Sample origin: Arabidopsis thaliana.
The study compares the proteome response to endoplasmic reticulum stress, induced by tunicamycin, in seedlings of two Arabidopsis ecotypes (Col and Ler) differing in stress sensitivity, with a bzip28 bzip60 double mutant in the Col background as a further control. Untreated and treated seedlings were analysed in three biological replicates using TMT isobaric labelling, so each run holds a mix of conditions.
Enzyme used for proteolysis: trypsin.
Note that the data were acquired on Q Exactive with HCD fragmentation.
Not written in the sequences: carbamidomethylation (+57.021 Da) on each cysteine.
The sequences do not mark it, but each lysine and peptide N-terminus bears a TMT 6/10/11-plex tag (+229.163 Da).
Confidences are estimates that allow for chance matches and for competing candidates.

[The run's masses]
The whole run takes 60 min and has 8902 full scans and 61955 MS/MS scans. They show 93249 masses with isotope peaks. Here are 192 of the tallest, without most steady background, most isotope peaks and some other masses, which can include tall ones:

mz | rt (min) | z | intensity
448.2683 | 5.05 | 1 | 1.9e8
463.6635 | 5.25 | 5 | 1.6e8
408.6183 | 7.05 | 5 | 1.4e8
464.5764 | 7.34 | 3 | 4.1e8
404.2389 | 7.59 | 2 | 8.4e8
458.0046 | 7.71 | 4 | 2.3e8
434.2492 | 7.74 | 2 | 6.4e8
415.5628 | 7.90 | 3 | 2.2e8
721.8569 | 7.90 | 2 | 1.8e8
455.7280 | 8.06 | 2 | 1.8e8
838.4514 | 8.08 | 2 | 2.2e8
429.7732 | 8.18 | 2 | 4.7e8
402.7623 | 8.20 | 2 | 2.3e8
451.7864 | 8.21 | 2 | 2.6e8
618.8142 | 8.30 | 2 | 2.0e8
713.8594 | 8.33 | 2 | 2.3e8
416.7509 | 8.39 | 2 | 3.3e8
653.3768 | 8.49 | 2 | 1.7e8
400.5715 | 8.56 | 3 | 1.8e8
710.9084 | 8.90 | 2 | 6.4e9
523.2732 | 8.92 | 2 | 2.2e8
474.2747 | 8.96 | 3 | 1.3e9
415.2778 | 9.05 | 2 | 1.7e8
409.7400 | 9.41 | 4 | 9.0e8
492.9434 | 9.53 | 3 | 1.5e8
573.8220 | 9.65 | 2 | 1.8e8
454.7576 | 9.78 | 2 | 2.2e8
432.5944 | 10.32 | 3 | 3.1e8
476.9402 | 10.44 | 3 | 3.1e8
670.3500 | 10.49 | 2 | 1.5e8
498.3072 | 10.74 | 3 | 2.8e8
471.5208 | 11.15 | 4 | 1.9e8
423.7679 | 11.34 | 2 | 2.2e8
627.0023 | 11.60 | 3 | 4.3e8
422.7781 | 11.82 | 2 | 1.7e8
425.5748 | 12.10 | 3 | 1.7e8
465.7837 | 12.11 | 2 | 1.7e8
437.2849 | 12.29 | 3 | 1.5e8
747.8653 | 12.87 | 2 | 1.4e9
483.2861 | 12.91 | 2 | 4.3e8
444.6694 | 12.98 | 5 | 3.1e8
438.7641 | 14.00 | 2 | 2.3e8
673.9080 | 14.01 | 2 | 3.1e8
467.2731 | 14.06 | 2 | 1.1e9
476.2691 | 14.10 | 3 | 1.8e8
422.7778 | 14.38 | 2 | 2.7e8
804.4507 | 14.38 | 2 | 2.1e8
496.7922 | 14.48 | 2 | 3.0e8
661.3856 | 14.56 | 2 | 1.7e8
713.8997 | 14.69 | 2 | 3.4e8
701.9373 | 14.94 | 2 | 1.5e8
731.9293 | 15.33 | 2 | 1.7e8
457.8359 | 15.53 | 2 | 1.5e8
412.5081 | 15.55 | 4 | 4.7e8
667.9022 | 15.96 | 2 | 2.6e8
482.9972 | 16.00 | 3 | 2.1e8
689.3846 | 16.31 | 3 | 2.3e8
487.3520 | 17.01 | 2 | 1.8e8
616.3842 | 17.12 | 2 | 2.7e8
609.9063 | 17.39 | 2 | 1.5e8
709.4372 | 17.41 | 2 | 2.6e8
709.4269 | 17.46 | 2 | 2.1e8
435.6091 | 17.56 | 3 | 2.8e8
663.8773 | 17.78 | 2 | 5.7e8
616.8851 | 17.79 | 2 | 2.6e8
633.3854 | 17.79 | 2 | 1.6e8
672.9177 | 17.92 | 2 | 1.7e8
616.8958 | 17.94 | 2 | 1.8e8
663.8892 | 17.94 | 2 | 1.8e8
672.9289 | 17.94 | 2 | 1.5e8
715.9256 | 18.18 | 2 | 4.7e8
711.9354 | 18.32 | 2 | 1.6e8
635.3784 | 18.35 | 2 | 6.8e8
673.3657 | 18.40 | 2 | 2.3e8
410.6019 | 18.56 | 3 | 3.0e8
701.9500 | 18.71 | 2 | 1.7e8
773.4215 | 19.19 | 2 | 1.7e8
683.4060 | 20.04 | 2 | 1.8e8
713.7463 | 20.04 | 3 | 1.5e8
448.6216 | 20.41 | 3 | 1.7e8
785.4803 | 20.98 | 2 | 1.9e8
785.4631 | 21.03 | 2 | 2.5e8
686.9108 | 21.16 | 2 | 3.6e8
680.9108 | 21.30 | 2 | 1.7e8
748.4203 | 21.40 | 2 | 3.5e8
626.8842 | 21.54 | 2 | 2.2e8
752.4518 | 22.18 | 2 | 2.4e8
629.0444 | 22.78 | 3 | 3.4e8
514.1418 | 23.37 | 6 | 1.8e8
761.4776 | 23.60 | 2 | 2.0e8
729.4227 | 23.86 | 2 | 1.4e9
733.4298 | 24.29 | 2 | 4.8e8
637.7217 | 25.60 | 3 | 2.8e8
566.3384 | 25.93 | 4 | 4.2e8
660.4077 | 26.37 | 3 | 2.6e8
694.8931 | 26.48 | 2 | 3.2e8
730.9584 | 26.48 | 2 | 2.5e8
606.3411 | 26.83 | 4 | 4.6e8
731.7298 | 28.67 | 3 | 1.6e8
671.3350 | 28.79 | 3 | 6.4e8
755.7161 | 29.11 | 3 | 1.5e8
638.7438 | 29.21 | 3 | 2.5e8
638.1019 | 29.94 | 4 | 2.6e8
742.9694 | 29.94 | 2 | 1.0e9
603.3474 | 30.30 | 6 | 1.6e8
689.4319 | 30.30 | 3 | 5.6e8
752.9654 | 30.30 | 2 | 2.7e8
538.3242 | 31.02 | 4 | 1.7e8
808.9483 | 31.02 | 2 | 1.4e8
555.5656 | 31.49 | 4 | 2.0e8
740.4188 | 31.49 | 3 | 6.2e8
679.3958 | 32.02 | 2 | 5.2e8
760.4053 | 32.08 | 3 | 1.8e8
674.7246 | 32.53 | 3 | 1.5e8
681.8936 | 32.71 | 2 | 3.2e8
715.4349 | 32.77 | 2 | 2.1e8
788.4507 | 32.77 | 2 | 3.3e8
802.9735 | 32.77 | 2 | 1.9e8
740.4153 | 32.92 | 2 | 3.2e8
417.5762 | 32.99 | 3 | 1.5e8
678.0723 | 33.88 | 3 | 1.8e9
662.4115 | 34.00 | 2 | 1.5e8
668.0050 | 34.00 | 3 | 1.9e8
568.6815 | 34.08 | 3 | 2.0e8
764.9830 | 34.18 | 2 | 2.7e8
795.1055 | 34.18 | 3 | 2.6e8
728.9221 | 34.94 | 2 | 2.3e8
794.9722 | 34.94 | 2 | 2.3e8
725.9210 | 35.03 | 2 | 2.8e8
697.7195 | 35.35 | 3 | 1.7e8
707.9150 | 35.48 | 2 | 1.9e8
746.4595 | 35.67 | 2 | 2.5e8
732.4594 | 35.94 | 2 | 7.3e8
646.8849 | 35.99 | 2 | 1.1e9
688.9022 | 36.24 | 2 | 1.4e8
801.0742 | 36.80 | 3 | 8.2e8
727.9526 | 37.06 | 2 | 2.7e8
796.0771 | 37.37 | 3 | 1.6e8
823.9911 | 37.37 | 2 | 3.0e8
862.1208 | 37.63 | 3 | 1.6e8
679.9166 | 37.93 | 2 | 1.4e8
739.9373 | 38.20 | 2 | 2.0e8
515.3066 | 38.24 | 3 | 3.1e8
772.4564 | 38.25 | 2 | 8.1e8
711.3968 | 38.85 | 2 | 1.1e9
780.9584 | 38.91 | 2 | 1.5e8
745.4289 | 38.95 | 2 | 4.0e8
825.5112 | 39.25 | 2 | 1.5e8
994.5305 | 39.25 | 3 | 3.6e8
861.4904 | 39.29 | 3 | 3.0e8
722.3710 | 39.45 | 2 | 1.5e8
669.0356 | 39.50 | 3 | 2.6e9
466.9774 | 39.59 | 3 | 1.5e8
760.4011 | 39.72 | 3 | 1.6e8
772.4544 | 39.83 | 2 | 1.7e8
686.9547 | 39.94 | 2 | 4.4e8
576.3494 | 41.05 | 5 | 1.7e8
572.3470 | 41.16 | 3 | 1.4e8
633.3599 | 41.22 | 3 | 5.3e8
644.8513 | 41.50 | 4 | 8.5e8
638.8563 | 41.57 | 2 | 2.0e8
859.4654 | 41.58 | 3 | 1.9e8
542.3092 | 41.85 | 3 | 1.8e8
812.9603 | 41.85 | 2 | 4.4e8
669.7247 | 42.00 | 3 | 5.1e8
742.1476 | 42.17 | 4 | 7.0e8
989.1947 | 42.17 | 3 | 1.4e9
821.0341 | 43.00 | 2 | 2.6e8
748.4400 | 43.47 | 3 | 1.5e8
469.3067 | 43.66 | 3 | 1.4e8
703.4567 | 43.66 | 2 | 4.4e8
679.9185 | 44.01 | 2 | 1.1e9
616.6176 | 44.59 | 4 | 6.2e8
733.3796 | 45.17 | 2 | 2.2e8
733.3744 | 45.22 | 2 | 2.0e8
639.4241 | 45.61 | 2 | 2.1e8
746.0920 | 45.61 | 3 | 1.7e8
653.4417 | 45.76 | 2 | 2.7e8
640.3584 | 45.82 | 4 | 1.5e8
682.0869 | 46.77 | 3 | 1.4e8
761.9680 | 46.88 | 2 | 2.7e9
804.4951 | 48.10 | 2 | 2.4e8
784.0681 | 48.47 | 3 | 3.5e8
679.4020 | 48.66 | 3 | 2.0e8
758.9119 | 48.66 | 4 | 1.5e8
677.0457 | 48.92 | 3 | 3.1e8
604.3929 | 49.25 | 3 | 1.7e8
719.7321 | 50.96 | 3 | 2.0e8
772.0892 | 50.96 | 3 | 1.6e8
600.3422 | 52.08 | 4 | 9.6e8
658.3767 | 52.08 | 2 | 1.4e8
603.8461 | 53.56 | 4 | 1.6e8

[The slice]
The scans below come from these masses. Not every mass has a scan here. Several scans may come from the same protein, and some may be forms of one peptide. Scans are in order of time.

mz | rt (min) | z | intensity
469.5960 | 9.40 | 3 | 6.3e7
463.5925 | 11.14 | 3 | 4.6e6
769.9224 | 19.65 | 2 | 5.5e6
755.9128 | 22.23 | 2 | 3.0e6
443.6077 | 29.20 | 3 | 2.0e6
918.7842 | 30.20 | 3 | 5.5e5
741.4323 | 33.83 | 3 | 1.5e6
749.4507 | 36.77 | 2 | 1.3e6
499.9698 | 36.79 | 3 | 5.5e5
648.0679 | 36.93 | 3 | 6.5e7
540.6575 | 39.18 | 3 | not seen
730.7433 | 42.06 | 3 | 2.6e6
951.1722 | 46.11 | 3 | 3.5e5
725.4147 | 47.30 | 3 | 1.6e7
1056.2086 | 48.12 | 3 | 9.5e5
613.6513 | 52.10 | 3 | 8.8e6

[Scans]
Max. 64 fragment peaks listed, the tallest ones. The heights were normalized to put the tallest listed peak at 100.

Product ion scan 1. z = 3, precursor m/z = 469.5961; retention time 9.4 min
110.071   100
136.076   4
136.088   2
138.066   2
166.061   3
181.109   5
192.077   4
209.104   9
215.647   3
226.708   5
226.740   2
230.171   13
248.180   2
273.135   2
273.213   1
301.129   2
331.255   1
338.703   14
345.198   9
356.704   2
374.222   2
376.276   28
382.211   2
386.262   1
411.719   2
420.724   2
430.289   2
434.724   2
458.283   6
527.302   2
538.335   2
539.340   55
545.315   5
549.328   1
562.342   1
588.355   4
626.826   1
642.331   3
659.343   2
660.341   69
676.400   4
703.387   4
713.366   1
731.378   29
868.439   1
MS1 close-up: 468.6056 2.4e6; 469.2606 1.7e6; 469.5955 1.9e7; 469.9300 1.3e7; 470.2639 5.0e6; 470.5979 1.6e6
Assigned peaks:
376.28	y1 +K
539.34	y2 +Y
676.40	y3 +H
338.70	y3^2
374.22	y4^2 +A
345.20	b1 +D
458.28	b2 +I
545.32	b3 +S
660.34	b4 +D
731.38	b5 +A
868.44	b6 +H
434.72	b6^2
527.30	b3-H2O
642.33	b4-H2O
713.37	b5-H2O
430.29	a2
703.39	a5
181.11	internal AH-CO
209.10	internal AH
273.14	internal HY-CO
301.13	internal HY
110.07	immonium H
136.08	immonium Y
230.17	tag ion
Rank 1: DISDAHYK
Est. probability: 90%
Source protein: Glutamine synthetase, chloroplastic/mitochondrial (GLN2, Q43127)

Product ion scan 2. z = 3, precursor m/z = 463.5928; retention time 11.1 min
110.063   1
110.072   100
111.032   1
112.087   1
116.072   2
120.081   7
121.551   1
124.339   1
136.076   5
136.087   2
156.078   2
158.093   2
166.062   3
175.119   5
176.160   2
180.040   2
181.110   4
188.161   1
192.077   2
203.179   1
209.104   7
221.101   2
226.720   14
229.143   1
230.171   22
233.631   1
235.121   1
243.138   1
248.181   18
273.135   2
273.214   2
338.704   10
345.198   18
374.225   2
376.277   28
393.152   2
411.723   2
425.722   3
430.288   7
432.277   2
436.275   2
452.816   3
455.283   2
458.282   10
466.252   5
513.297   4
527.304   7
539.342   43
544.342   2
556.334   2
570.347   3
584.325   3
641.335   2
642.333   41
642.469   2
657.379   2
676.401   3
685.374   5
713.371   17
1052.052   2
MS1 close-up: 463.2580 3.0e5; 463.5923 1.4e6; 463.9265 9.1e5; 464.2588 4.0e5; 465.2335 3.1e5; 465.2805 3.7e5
Against scan 1, the neutral mass is about 18.01 Da lighter. Shared peaks include scan 1's b1, b2, y1, y2, y3, y3^2 and y4^2. Moved by the same mass, divided by the ion's charge: that scan's b3 to 527.30, b4 to 642.33, b5 to 713.37, b6^2 to 425.72.
Assigned peaks:
376.28	y1 +K
539.34	y2 +Y
676.40	y3 +H
338.70	y3^2
374.23	y4^2 +A
466.25	y6^2 +S[Dehydrated]D
345.20	b1 +D
458.28	b2 +I
527.30	b3 +S[Dehydrated]
642.33	b4 +D
713.37	b5 +A
425.72	b6^2 +H
430.29	a2
685.37	a5
181.11	internal AH-CO
209.10	internal AH
393.15	internal S[Dehydrated]DAH
110.07	immonium H
136.08	immonium Y
230.17	tag ion
Rank 1: DIS[Dehydrated]DAHYK
Est. probability: 65%
Other candidates: DISD[Dehydrated]AHYK (20%)
Source protein: Glutamine synthetase, chloroplastic/mitochondrial (GLN2, Q43127)

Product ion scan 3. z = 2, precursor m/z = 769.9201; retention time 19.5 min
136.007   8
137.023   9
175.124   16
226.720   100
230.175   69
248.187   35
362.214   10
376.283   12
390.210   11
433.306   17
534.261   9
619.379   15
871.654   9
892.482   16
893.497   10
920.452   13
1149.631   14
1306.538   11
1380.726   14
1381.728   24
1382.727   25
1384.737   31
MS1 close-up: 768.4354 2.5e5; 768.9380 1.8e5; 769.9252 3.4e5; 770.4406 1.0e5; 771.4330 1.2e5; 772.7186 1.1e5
Assigned peaks:
376.28	y1 +K
433.31	y2 +G
619.38	y3 +W
892.48	y6 +GSE
1149.63	y9 +SGL
390.21	b1 +C
534.26	b3 +SG
920.45	b7
362.21	a1
230.18	tag ion
893.50	y6 isotope
Rank 1: CSGLGSEWGK
Est. probability: 99%
Source protein: Succinate dehydrogenase subunit 5, mitochondrial (SDH5, Q9SX77)

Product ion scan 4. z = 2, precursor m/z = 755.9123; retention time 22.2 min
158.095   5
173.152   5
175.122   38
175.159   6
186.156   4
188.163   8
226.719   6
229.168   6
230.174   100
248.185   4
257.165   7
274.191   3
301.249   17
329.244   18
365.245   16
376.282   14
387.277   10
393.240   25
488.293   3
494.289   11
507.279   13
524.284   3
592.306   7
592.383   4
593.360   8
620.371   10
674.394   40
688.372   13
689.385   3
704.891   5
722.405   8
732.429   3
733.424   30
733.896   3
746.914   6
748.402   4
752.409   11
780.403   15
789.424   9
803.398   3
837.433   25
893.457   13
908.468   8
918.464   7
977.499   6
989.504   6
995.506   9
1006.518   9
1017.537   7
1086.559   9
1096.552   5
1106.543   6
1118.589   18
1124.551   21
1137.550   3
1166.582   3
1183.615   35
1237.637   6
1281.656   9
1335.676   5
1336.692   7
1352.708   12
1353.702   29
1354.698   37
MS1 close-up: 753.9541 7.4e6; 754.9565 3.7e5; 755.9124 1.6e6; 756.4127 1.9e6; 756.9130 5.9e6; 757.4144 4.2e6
Assigned peaks:
175.12	y1 +R
274.19	y2 +V
387.28	y3 +I
674.39	y6 +ASE
789.42	y7 +D
918.46	y8 +E
1017.54	y9 +V
1118.59	y10 +T
393.24	b1 +Y
494.29	b2 +T
593.36	b3 +V
722.41	b4 +E
837.43	b5 +D
908.47	b6 +A
995.51	b7 +S
1124.55	b8 +E
1237.64	b9 +I
158.10	y1-NH3
257.17	y2-NH3
977.50	b7-H2O
1106.54	b8-H2O
365.25	a1
1096.55	a8
746.91	precursor-H2O^2
230.17	tag ion
Rank 1: YTVEDASEIVR
Est. probability: 99%
Source protein: Beta-hexosaminidase 1 (HEXO1, A7WM73)

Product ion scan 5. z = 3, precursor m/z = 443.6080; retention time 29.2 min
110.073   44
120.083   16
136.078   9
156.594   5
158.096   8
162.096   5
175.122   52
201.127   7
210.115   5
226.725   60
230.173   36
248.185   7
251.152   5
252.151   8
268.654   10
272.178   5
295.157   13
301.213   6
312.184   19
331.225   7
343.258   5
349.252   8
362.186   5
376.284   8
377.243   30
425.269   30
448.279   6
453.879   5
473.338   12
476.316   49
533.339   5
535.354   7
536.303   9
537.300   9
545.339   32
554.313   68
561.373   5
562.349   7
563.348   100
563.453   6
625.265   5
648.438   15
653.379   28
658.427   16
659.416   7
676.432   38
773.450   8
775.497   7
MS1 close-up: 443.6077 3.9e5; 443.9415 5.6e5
Assigned peaks:
175.12	y1 +R
312.18	y2 +H
156.59	y2^2
425.27	y3 +L
554.31	y4 +E
653.38	y5 +V
377.24	b1 +F
476.32	b2 +V
563.35	b3 +S
676.43	b4 +L
775.50	b5 +V
158.10	y1-NH3
295.16	y2-NH3
536.30	y4-H2O
268.65	y4-H2O^2
545.34	b3-H2O
658.43	b4-H2O
349.25	a1
535.35	a3
648.44	a4
201.13	internal SL
251.15	internal LH
110.07	immonium H
120.08	immonium F
230.17	tag ion
Rank 1: FVSLVELHR
Est. probability: 99%
Source protein: Transport inhibitor response 1-like protein (At5g49980, Q9LTX2)

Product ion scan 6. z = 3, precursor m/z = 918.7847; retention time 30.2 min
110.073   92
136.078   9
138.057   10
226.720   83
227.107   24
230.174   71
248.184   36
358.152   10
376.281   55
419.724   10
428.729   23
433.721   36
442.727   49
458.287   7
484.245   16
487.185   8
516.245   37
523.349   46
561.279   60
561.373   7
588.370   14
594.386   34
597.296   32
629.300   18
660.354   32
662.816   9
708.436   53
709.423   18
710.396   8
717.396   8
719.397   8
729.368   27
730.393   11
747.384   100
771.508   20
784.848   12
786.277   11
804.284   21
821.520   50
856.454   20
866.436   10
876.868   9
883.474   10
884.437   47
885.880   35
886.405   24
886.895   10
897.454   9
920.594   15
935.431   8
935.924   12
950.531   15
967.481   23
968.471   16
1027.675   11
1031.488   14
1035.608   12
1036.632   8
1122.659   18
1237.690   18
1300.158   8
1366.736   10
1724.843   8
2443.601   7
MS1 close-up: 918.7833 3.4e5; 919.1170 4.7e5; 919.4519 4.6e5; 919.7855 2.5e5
Assigned peaks:
376.28	y1 +K
523.35	y2 +F
594.39	y3 +A
708.44	y4 +N
821.52	y5 +L
920.59	y6 +V
1035.61	y7 +D
1122.66	y8 +S
1237.69	y9 +D
1366.74	y10 +E
561.28	b3 +SED
660.35	b4 +V
747.38	b5 +S
884.44	b6 +H
442.73	b6^2
1031.49	b7 +M[Oxidation]
516.25	b7^2
629.30	b9^2 +PE
729.37	b5-H2O
866.44	b6-H2O
433.72	b6-H2O^2
967.48	b7-CH4SO
719.40	a5
856.45	a6
897.45	precursor-CH4SO^3
227.11	internal PE
358.15	internal PEM
110.07	immonium H
230.17	tag ion
968.47	b7-CH4SO isotope
Rank 1: SEDVSHM[Oxidation]PEMEDSDVLNAFK
Est. probability: 99%
Source protein: Succinate dehydrogenase subunit 5, mitochondrial (SDH5, Q9SX77)

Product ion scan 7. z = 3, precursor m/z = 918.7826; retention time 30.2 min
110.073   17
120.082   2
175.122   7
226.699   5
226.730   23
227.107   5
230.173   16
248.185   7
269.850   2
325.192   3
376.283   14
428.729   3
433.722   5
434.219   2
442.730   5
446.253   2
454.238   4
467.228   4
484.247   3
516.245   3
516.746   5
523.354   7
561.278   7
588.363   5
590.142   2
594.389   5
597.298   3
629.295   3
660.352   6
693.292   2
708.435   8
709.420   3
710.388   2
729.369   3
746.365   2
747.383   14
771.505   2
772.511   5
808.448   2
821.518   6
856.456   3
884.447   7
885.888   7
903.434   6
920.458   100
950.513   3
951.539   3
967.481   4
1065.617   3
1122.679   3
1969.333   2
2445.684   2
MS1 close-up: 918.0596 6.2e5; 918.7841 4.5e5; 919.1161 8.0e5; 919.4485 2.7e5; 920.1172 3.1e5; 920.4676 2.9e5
The same precursor as scan 6 and at about the same time. Shared peaks include that scan's b6^2, b7^2, b9^2, y1, y2, y3, y4 and y5.
Assigned peaks:
376.28	y1 +K
523.35	y2 +F
594.39	y3 +A
708.44	y4 +N
821.52	y5 +L
446.25	b2 +SE
561.28	b3 +D
660.35	b4 +V
747.38	b5 +S
884.45	b6 +H
442.73	b6^2
516.25	b7^2 +M[Oxidation]
629.30	b9^2 +PE
729.37	b5-H2O
433.72	b6-H2O^2
967.48	b7-CH4SO
856.46	a6
110.07	immonium H
120.08	immonium F
230.17	tag ion
434.22	b6-H2O^2 isotope
Rank 1: SEDVSHM[Oxidation]PEMEDSDVLNAFK
Est. probability: 98%
Source protein: Succinate dehydrogenase subunit 5, mitochondrial (SDH5, Q9SX77)

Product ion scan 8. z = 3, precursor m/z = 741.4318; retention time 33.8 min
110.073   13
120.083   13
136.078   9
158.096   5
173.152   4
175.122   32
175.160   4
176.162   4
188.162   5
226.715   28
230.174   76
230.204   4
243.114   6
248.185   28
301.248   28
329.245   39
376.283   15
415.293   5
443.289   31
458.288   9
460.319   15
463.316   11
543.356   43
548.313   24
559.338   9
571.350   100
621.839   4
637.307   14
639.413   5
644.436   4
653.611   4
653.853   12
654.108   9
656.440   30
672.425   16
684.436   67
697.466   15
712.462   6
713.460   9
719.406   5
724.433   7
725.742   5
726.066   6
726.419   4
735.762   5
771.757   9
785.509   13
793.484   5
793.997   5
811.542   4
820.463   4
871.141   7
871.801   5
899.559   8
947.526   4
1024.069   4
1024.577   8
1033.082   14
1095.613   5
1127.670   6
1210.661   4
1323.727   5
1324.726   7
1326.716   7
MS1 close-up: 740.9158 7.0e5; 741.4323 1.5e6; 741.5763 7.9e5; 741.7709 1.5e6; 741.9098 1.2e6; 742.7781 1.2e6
Assigned peaks:
175.12	y1 +R
637.31	y5
1095.61	y7 +TK
548.31	y7^2
1210.66	y8 +D
1323.73	y9 +L
947.53	y14^2
329.25	b1 +V
458.29	b2 +E
559.34	b3 +T
672.43	b4 +L
785.51	b5 +L
899.56	b6 +N
1127.67	b8 +LD
1024.58	b14^2
158.10	y1-NH3
653.85	y9-NH3^2
301.25	a1
644.44	a4
735.76	precursor-NH3^3
136.08	immonium Y
230.17	tag ion
1324.73	y9 isotope
Rank 1: VETLLNLDTKPYSDR
Est. probability: 99%
Source protein: Glutamine synthetase, chloroplastic/mitochondrial (GLN2, Q43127)

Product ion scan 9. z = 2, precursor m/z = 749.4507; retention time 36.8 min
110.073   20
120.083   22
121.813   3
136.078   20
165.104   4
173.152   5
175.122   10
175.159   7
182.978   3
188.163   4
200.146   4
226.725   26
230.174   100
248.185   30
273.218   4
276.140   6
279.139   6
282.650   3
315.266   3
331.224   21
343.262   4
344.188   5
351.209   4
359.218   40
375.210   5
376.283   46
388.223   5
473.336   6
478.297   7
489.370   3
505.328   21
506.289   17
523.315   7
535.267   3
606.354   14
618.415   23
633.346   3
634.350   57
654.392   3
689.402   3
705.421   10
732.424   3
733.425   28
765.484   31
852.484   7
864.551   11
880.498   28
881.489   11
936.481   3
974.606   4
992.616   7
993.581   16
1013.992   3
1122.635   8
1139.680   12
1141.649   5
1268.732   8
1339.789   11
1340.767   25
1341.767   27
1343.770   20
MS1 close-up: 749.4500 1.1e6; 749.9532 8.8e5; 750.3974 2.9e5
Assigned peaks:
376.28	y1 +K
505.33	y2 +E
618.42	y3 +L
765.48	y4 +F
864.55	y5 +V
992.62	y6 +Q
1139.68	y7 +F
359.22	b1 +E
506.29	b2 +F
634.35	b3 +Q
733.43	b4 +V
880.50	b5 +F
993.58	b6 +L
1122.64	b7 +E
974.61	y6-H2O
331.22	a1
478.30	a2
606.35	a3
705.42	a4
276.14	internal FQ
375.21	internal FQV
120.08	immonium F
230.17	tag ion
881.49	b5 isotope
Rank 1: EFQVFLEK
Est. probability: 99%
Source protein: hypothetical protein (At1g49740, A0A178WA70)

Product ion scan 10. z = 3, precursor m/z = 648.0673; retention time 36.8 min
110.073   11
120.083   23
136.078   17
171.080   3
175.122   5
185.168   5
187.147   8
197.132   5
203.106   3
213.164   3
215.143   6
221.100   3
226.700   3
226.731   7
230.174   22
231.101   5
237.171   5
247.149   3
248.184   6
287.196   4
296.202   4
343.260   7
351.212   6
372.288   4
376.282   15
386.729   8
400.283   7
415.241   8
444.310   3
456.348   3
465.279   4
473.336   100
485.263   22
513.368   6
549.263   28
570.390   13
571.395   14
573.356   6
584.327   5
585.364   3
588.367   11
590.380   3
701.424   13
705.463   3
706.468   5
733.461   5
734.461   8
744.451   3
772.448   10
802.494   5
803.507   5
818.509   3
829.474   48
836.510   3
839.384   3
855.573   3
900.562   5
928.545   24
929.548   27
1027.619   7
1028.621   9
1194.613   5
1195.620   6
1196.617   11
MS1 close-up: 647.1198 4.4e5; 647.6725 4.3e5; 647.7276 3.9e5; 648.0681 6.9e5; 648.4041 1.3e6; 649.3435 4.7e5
Assigned peaks:
376.28	y1 +K
473.34	y2 +P
237.17	y2^2
588.37	y3 +D
802.49	y5 +TL
343.26	b1 +I
444.31	b2 +T
573.36	b3 +E
701.42	b4 +Q
772.45	b5 +A
829.47	b6 +G
928.55	b7 +V
1027.62	b8 +V
744.45	a5
900.56	a7
185.17	internal VL-CO
187.15	internal LT-CO
197.13	internal LT-H2O
203.11	internal TE-CO
213.16	internal VL
215.14	internal LT
231.10	internal TE
230.17	tag ion
803.51	y5 isotope
929.55	b7 isotope
1028.62	b8 isotope
Rank 1: ITEQAGVVLTLDPK
Est. probability: 99%
Source protein: Glutamine synthetase, chloroplastic/mitochondrial (GLN2, Q43127)

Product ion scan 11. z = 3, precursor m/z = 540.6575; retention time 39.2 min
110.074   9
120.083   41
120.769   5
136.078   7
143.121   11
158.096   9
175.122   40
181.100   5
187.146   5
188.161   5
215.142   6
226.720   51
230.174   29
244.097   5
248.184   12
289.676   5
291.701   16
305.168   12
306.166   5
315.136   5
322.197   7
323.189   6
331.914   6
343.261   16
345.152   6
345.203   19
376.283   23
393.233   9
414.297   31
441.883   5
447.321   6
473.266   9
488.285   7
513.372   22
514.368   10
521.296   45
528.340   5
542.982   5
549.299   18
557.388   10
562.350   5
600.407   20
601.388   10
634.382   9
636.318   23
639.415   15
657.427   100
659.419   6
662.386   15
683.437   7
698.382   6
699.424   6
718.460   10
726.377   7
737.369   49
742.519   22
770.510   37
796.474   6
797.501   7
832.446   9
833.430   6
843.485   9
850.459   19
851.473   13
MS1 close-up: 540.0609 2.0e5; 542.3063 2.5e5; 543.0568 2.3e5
Assigned peaks:
175.12	y1 +R
322.20	y2 +F
393.23	y3 +A
521.30	y4 +Q
636.32	y5 +D
737.37	y6 +T
850.46	y7 +L
343.26	b1 +L
414.30	b2 +A
513.37	b3 +V
600.41	b4 +S
657.43	b5 +G
770.51	b6 +L
158.10	y1-NH3
305.17	y2-NH3
832.45	y7-H2O
833.43	y7-NH3
473.27	y8-H2O^2
639.42	b5-H2O
742.52	a6
187.15	internal LT-CO
215.14	internal LT
244.10	internal DQ
315.14	internal DQA
345.15	internal TDQ
120.08	immonium F
230.17	tag ion
306.17	y2-NH3 isotope
514.37	b3 isotope
851.47	y7 isotope
Rank 1: LAVSGLLTDQAFR
Est. probability: 99%
Source protein: Transport inhibitor response 1-like protein (At5g49980, Q9LTX2)

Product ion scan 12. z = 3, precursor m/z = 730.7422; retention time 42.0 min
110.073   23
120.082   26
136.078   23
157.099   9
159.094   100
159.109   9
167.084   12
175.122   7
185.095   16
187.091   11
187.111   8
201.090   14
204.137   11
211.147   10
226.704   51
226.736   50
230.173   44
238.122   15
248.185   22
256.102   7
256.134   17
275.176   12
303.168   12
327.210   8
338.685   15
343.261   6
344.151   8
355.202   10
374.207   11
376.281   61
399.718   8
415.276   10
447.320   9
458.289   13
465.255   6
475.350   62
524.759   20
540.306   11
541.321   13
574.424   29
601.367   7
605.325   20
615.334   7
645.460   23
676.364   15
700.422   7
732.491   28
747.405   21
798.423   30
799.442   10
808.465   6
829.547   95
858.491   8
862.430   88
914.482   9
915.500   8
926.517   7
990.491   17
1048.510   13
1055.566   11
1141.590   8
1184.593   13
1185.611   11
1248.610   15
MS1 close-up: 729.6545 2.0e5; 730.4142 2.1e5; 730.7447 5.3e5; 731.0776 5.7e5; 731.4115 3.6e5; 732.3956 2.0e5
Assigned peaks:
376.28	y1 +K
475.35	y2 +V
574.42	y3 +V
645.46	y4 +A
732.49	y5 +S
829.55	y6 +P
415.28	y6^2
458.29	b2 +DL
605.33	b3 +M[Oxidation]
676.36	b4 +A
747.41	b5 +A
862.43	b6 +D
1048.51	b7 +W
1248.61	b9 +AE
541.32	b3-CH4SO
798.42	b6-CH4SO
1055.57	b8-CH4SO
1184.59	b9-CH4SO
157.10	internal PS-CO
167.08	internal PS-H2O
185.10	internal PS
201.09	internal AE
211.15	internal LP
238.12	internal PSA-H2O
256.13	internal PSA
355.20	internal PSAV
159.09	immonium W
230.17	tag ion
1185.61	b9-CH4SO isotope
Rank 1: DLM[Oxidation]AADWAELPSAVVK
Est. probability: 99%
Source protein: Succinate dehydrogenase subunit 5, mitochondrial (SDH5, Q9SX77)

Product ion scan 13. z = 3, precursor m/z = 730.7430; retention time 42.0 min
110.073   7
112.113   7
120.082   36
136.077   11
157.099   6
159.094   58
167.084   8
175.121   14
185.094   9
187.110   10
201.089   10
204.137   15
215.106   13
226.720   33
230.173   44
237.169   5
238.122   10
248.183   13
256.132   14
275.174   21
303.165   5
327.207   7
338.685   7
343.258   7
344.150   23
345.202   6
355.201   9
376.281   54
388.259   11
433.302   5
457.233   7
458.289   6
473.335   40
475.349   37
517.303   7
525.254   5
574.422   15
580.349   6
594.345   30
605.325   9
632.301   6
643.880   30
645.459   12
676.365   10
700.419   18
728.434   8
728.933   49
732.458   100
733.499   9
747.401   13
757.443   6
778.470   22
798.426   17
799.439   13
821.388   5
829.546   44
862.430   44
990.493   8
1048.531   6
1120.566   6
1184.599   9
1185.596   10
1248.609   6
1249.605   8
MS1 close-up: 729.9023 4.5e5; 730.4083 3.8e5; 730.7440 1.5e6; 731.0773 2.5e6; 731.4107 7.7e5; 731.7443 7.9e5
The same precursor as scan 12 and at about the same time. The peaks in common include scan 12's b4, b5, b6, y1, y2, y3, y4 and y6.
Assigned peaks:
376.28	y1 +K
475.35	y2 +V
574.42	y3 +V
645.46	y4 +A
829.55	y6 +PS
345.20	b1 +D
458.29	b2 +L
605.33	b3 +M[Oxidation]
676.37	b4 +A
747.40	b5 +A
862.43	b6 +D
798.43	b6-CH4SO
1184.60	b9-CH4SO
238.12	internal PSA-H2O
256.13	internal PSA
355.20	internal PSAV
159.09	immonium W
230.17	tag ion
799.44	b6-CH4SO isotope
1185.60	b9-CH4SO isotope
Rank 1: DLM[Oxidation]AADWAELPSAVVK
Est. probability: 99%
Source protein: Succinate dehydrogenase subunit 5, mitochondrial (SDH5, Q9SX77)

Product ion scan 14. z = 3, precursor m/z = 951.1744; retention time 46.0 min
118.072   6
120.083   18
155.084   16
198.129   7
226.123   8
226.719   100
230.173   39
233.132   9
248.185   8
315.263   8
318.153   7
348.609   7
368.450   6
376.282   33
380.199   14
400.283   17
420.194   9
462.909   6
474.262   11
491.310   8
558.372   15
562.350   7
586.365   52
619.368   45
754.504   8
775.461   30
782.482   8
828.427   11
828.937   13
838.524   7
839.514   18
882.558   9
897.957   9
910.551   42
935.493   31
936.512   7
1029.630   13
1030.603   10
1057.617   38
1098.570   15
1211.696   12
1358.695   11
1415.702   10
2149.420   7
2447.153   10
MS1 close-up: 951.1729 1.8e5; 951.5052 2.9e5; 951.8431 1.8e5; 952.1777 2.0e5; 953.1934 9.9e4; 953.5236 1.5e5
Assigned peaks:
376.28	y1 +K
491.31	y2 +D
562.35	y3 +A
619.37	y4 +G
775.46	y6 +GV
935.49	y7 +C
1098.57	y8 +Y
1358.70	y10 +PY
1415.70	y11 +G
897.96	y15^2
400.28	b2 +LG
586.37	b3 +W
782.48	b5 +PV
839.51	b6 +G
910.55	b7 +A
1057.62	b8 +F
1211.70	b10 +PG
315.26	a1
558.37	a3
754.50	a5
882.56	a7
1029.63	a8
155.08	internal PG
198.13	internal PQ-CO
226.12	internal PQ
318.15	internal GPY
380.20	internal PGPQ
120.08	immonium F
230.17	tag ion
936.51	y7 isotope
Rank 1: LGWPVGAFPGPQGPYYCGVGADK
Est. probability: 99%
Source protein: Glutamine synthetase, chloroplastic/mitochondrial (GLN2, Q43127)

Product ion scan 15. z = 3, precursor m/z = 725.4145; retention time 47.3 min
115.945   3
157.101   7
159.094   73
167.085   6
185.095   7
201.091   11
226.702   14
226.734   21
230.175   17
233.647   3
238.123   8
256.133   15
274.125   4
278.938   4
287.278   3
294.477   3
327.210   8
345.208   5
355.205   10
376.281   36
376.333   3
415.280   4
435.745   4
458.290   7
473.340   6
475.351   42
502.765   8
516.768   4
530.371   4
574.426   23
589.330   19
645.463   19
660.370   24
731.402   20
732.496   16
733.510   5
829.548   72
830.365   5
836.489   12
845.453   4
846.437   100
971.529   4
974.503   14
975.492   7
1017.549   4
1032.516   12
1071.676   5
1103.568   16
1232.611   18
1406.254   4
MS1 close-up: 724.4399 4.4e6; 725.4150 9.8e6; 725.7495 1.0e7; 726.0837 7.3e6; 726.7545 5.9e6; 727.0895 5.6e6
Compared with scan 12, this peptide measures about 15.98 Da lighter. Shared peaks include that scan's b2, y1, y2, y3, y4, y5, y6 and y6^2. Shifted by that mass: that scan's b3 to 589.33, b4 to 660.37, b6 to 846.44, b7 to 1032.52, b9 to 1232.61.
Assigned peaks:
376.28	y1 +K
475.35	y2 +V
574.43	y3 +V
645.46	y4 +A
732.50	y5 +S
829.55	y6 +P
415.28	y6^2
1071.68	y8 +EL
345.21	b1 +D
458.29	b2 +L
589.33	b3 +M
660.37	b4 +A
731.40	b5 +A
846.44	b6 +D
1032.52	b7 +W
1103.57	b8 +A
1232.61	b9 +E
157.10	internal PS-CO
167.09	internal PS-H2O
185.10	internal PS
201.09	internal AE
238.12	internal PSA-H2O
256.13	internal PSA
274.13	internal MAA
355.21	internal PSAV
159.09	immonium W
230.18	tag ion
733.51	y5 isotope
Rank 1: DLMAADWAELPSAVVK
Est. probability: 99%
Source protein: Succinate dehydrogenase subunit 5, mitochondrial (SDH5, Q9SX77)

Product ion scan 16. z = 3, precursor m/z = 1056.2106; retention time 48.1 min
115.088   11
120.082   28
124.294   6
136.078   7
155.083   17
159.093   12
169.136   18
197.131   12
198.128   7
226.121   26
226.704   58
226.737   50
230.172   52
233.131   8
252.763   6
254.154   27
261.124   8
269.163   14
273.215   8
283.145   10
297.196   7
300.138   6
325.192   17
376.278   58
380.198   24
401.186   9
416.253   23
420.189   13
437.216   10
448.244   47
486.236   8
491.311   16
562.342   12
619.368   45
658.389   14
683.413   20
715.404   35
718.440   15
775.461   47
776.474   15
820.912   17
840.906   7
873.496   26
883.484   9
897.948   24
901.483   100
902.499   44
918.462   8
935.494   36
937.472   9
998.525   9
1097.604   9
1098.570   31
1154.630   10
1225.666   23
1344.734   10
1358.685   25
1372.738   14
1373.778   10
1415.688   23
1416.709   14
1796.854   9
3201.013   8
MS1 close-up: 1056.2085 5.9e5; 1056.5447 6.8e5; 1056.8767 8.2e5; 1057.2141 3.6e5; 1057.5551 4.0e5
Compared with scan 14, the neutral mass is about 315.11 Da heavier. Recurring here: scan 14's y3, y4, y6, y7, y8, y10, y11 and y15^2. Moved by the same mass: that scan's b2 to 715.40 (b4 here), b3 to 901.48 (b5 here), b5 to 1097.60 (b7 here), b6 to 1154.63 (b8 here), b7 to 1225.67 (b9 here).
Assigned peaks:
376.28	y1 +K
491.31	y2 +D
562.34	y3 +A
619.37	y4 +G
718.44	y5 +V
775.46	y6 +G
935.49	y7 +C
1098.57	y8 +Y
1358.69	y10 +PY
1415.69	y11 +G
820.91	y13^2 +PQ
897.95	y15^2 +PG
448.24	b1 +W[Dioxidation]
658.39	b3 +PL
715.40	b4 +G
901.48	b5 +W
998.53	b6 +P
1097.60	b7 +V
1154.63	b8 +G
1225.67	b9 +A
1372.74	b10 +F
918.46	y7-NH3
840.91	y14-NH3^2
883.48	b5-H2O
873.50	a5
1344.73	a10
155.08	internal PG
169.14	internal PV-CO
197.13	internal PV
198.13	internal PQ-CO
226.12	internal PQ
233.13	internal PY-CO
254.15	internal PVG
261.12	internal PY
283.15	internal GPQ
325.19	internal PVGA
380.20	internal PGPQ
437.22	internal PGPQG
120.08	immonium F
136.08	immonium Y
159.09	immonium W
230.17	tag ion
776.47	y6 isotope
902.50	b5 isotope
1416.71	y11 isotope
Rank 1: W[Dioxidation]PLGWPVGAFPGPQGPYYCGVGADK
Est. probability: 85%
Source protein: Glutamine synthetase, chloroplastic/mitochondrial (GLN2, Q43127)

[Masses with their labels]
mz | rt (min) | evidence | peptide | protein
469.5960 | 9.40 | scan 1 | DISDAHYK | GLN2
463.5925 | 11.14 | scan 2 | DIS[Dehydrated]DAHYK (site uncertain) | GLN2
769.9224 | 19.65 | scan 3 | CSGLGSEWGK | SDH5
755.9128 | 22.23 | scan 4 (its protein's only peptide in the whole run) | YTVEDASEIVR | HEXO1 (rests on one peptide)
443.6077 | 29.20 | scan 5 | FVSLVELHR | At5g49980
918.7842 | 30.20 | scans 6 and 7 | SEDVSHM[Oxidation]PEMEDSDVLNAFK | SDH5
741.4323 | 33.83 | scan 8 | VETLLNLDTKPYSDR | GLN2
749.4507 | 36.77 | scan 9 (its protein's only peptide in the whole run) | EFQVFLEK | hypothetical protein (A0A178WA70) (rests on one peptide)
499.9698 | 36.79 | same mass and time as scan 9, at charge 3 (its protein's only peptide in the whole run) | EFQVFLEK | hypothetical protein (A0A178WA70) (rests on one peptide)
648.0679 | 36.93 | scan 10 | ITEQAGVVLTLDPK | GLN2
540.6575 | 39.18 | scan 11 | LAVSGLLTDQAFR | At5g49980
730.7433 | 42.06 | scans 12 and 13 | DLM[Oxidation]AADWAELPSAVVK | SDH5
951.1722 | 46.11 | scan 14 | LGWPVGAFPGPQGPYYCGVGADK | GLN2
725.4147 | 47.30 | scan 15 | DLMAADWAELPSAVVK | SDH5
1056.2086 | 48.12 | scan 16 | W[Dioxidation]PLGWPVGAFPGPQGPYYCGVGADK | GLN2
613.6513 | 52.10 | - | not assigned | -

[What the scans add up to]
- Scans 1, 2, 8, 10, 14 and 16: 5 peptides of Glutamine synthetase, chloroplastic/mitochondrial (GLN2, Q43127). These scans cover residues 62-76, 199-223, 228-235 and 282-295 of its 430 residues.
- Scans 3, 6, 7, 12, 13 and 15: 3 peptides of Succinate dehydrogenase subunit 5, mitochondrial (SDH5, Q9SX77). These scans cover residues 90-125 and 230-239 of its 257 residues.
- Scans 5 and 11: 2 peptides of Transport inhibitor response 1-like protein (At5g49980, Q9LTX2). These scans cover residues 266-274 and 483-495 of its 619 residues.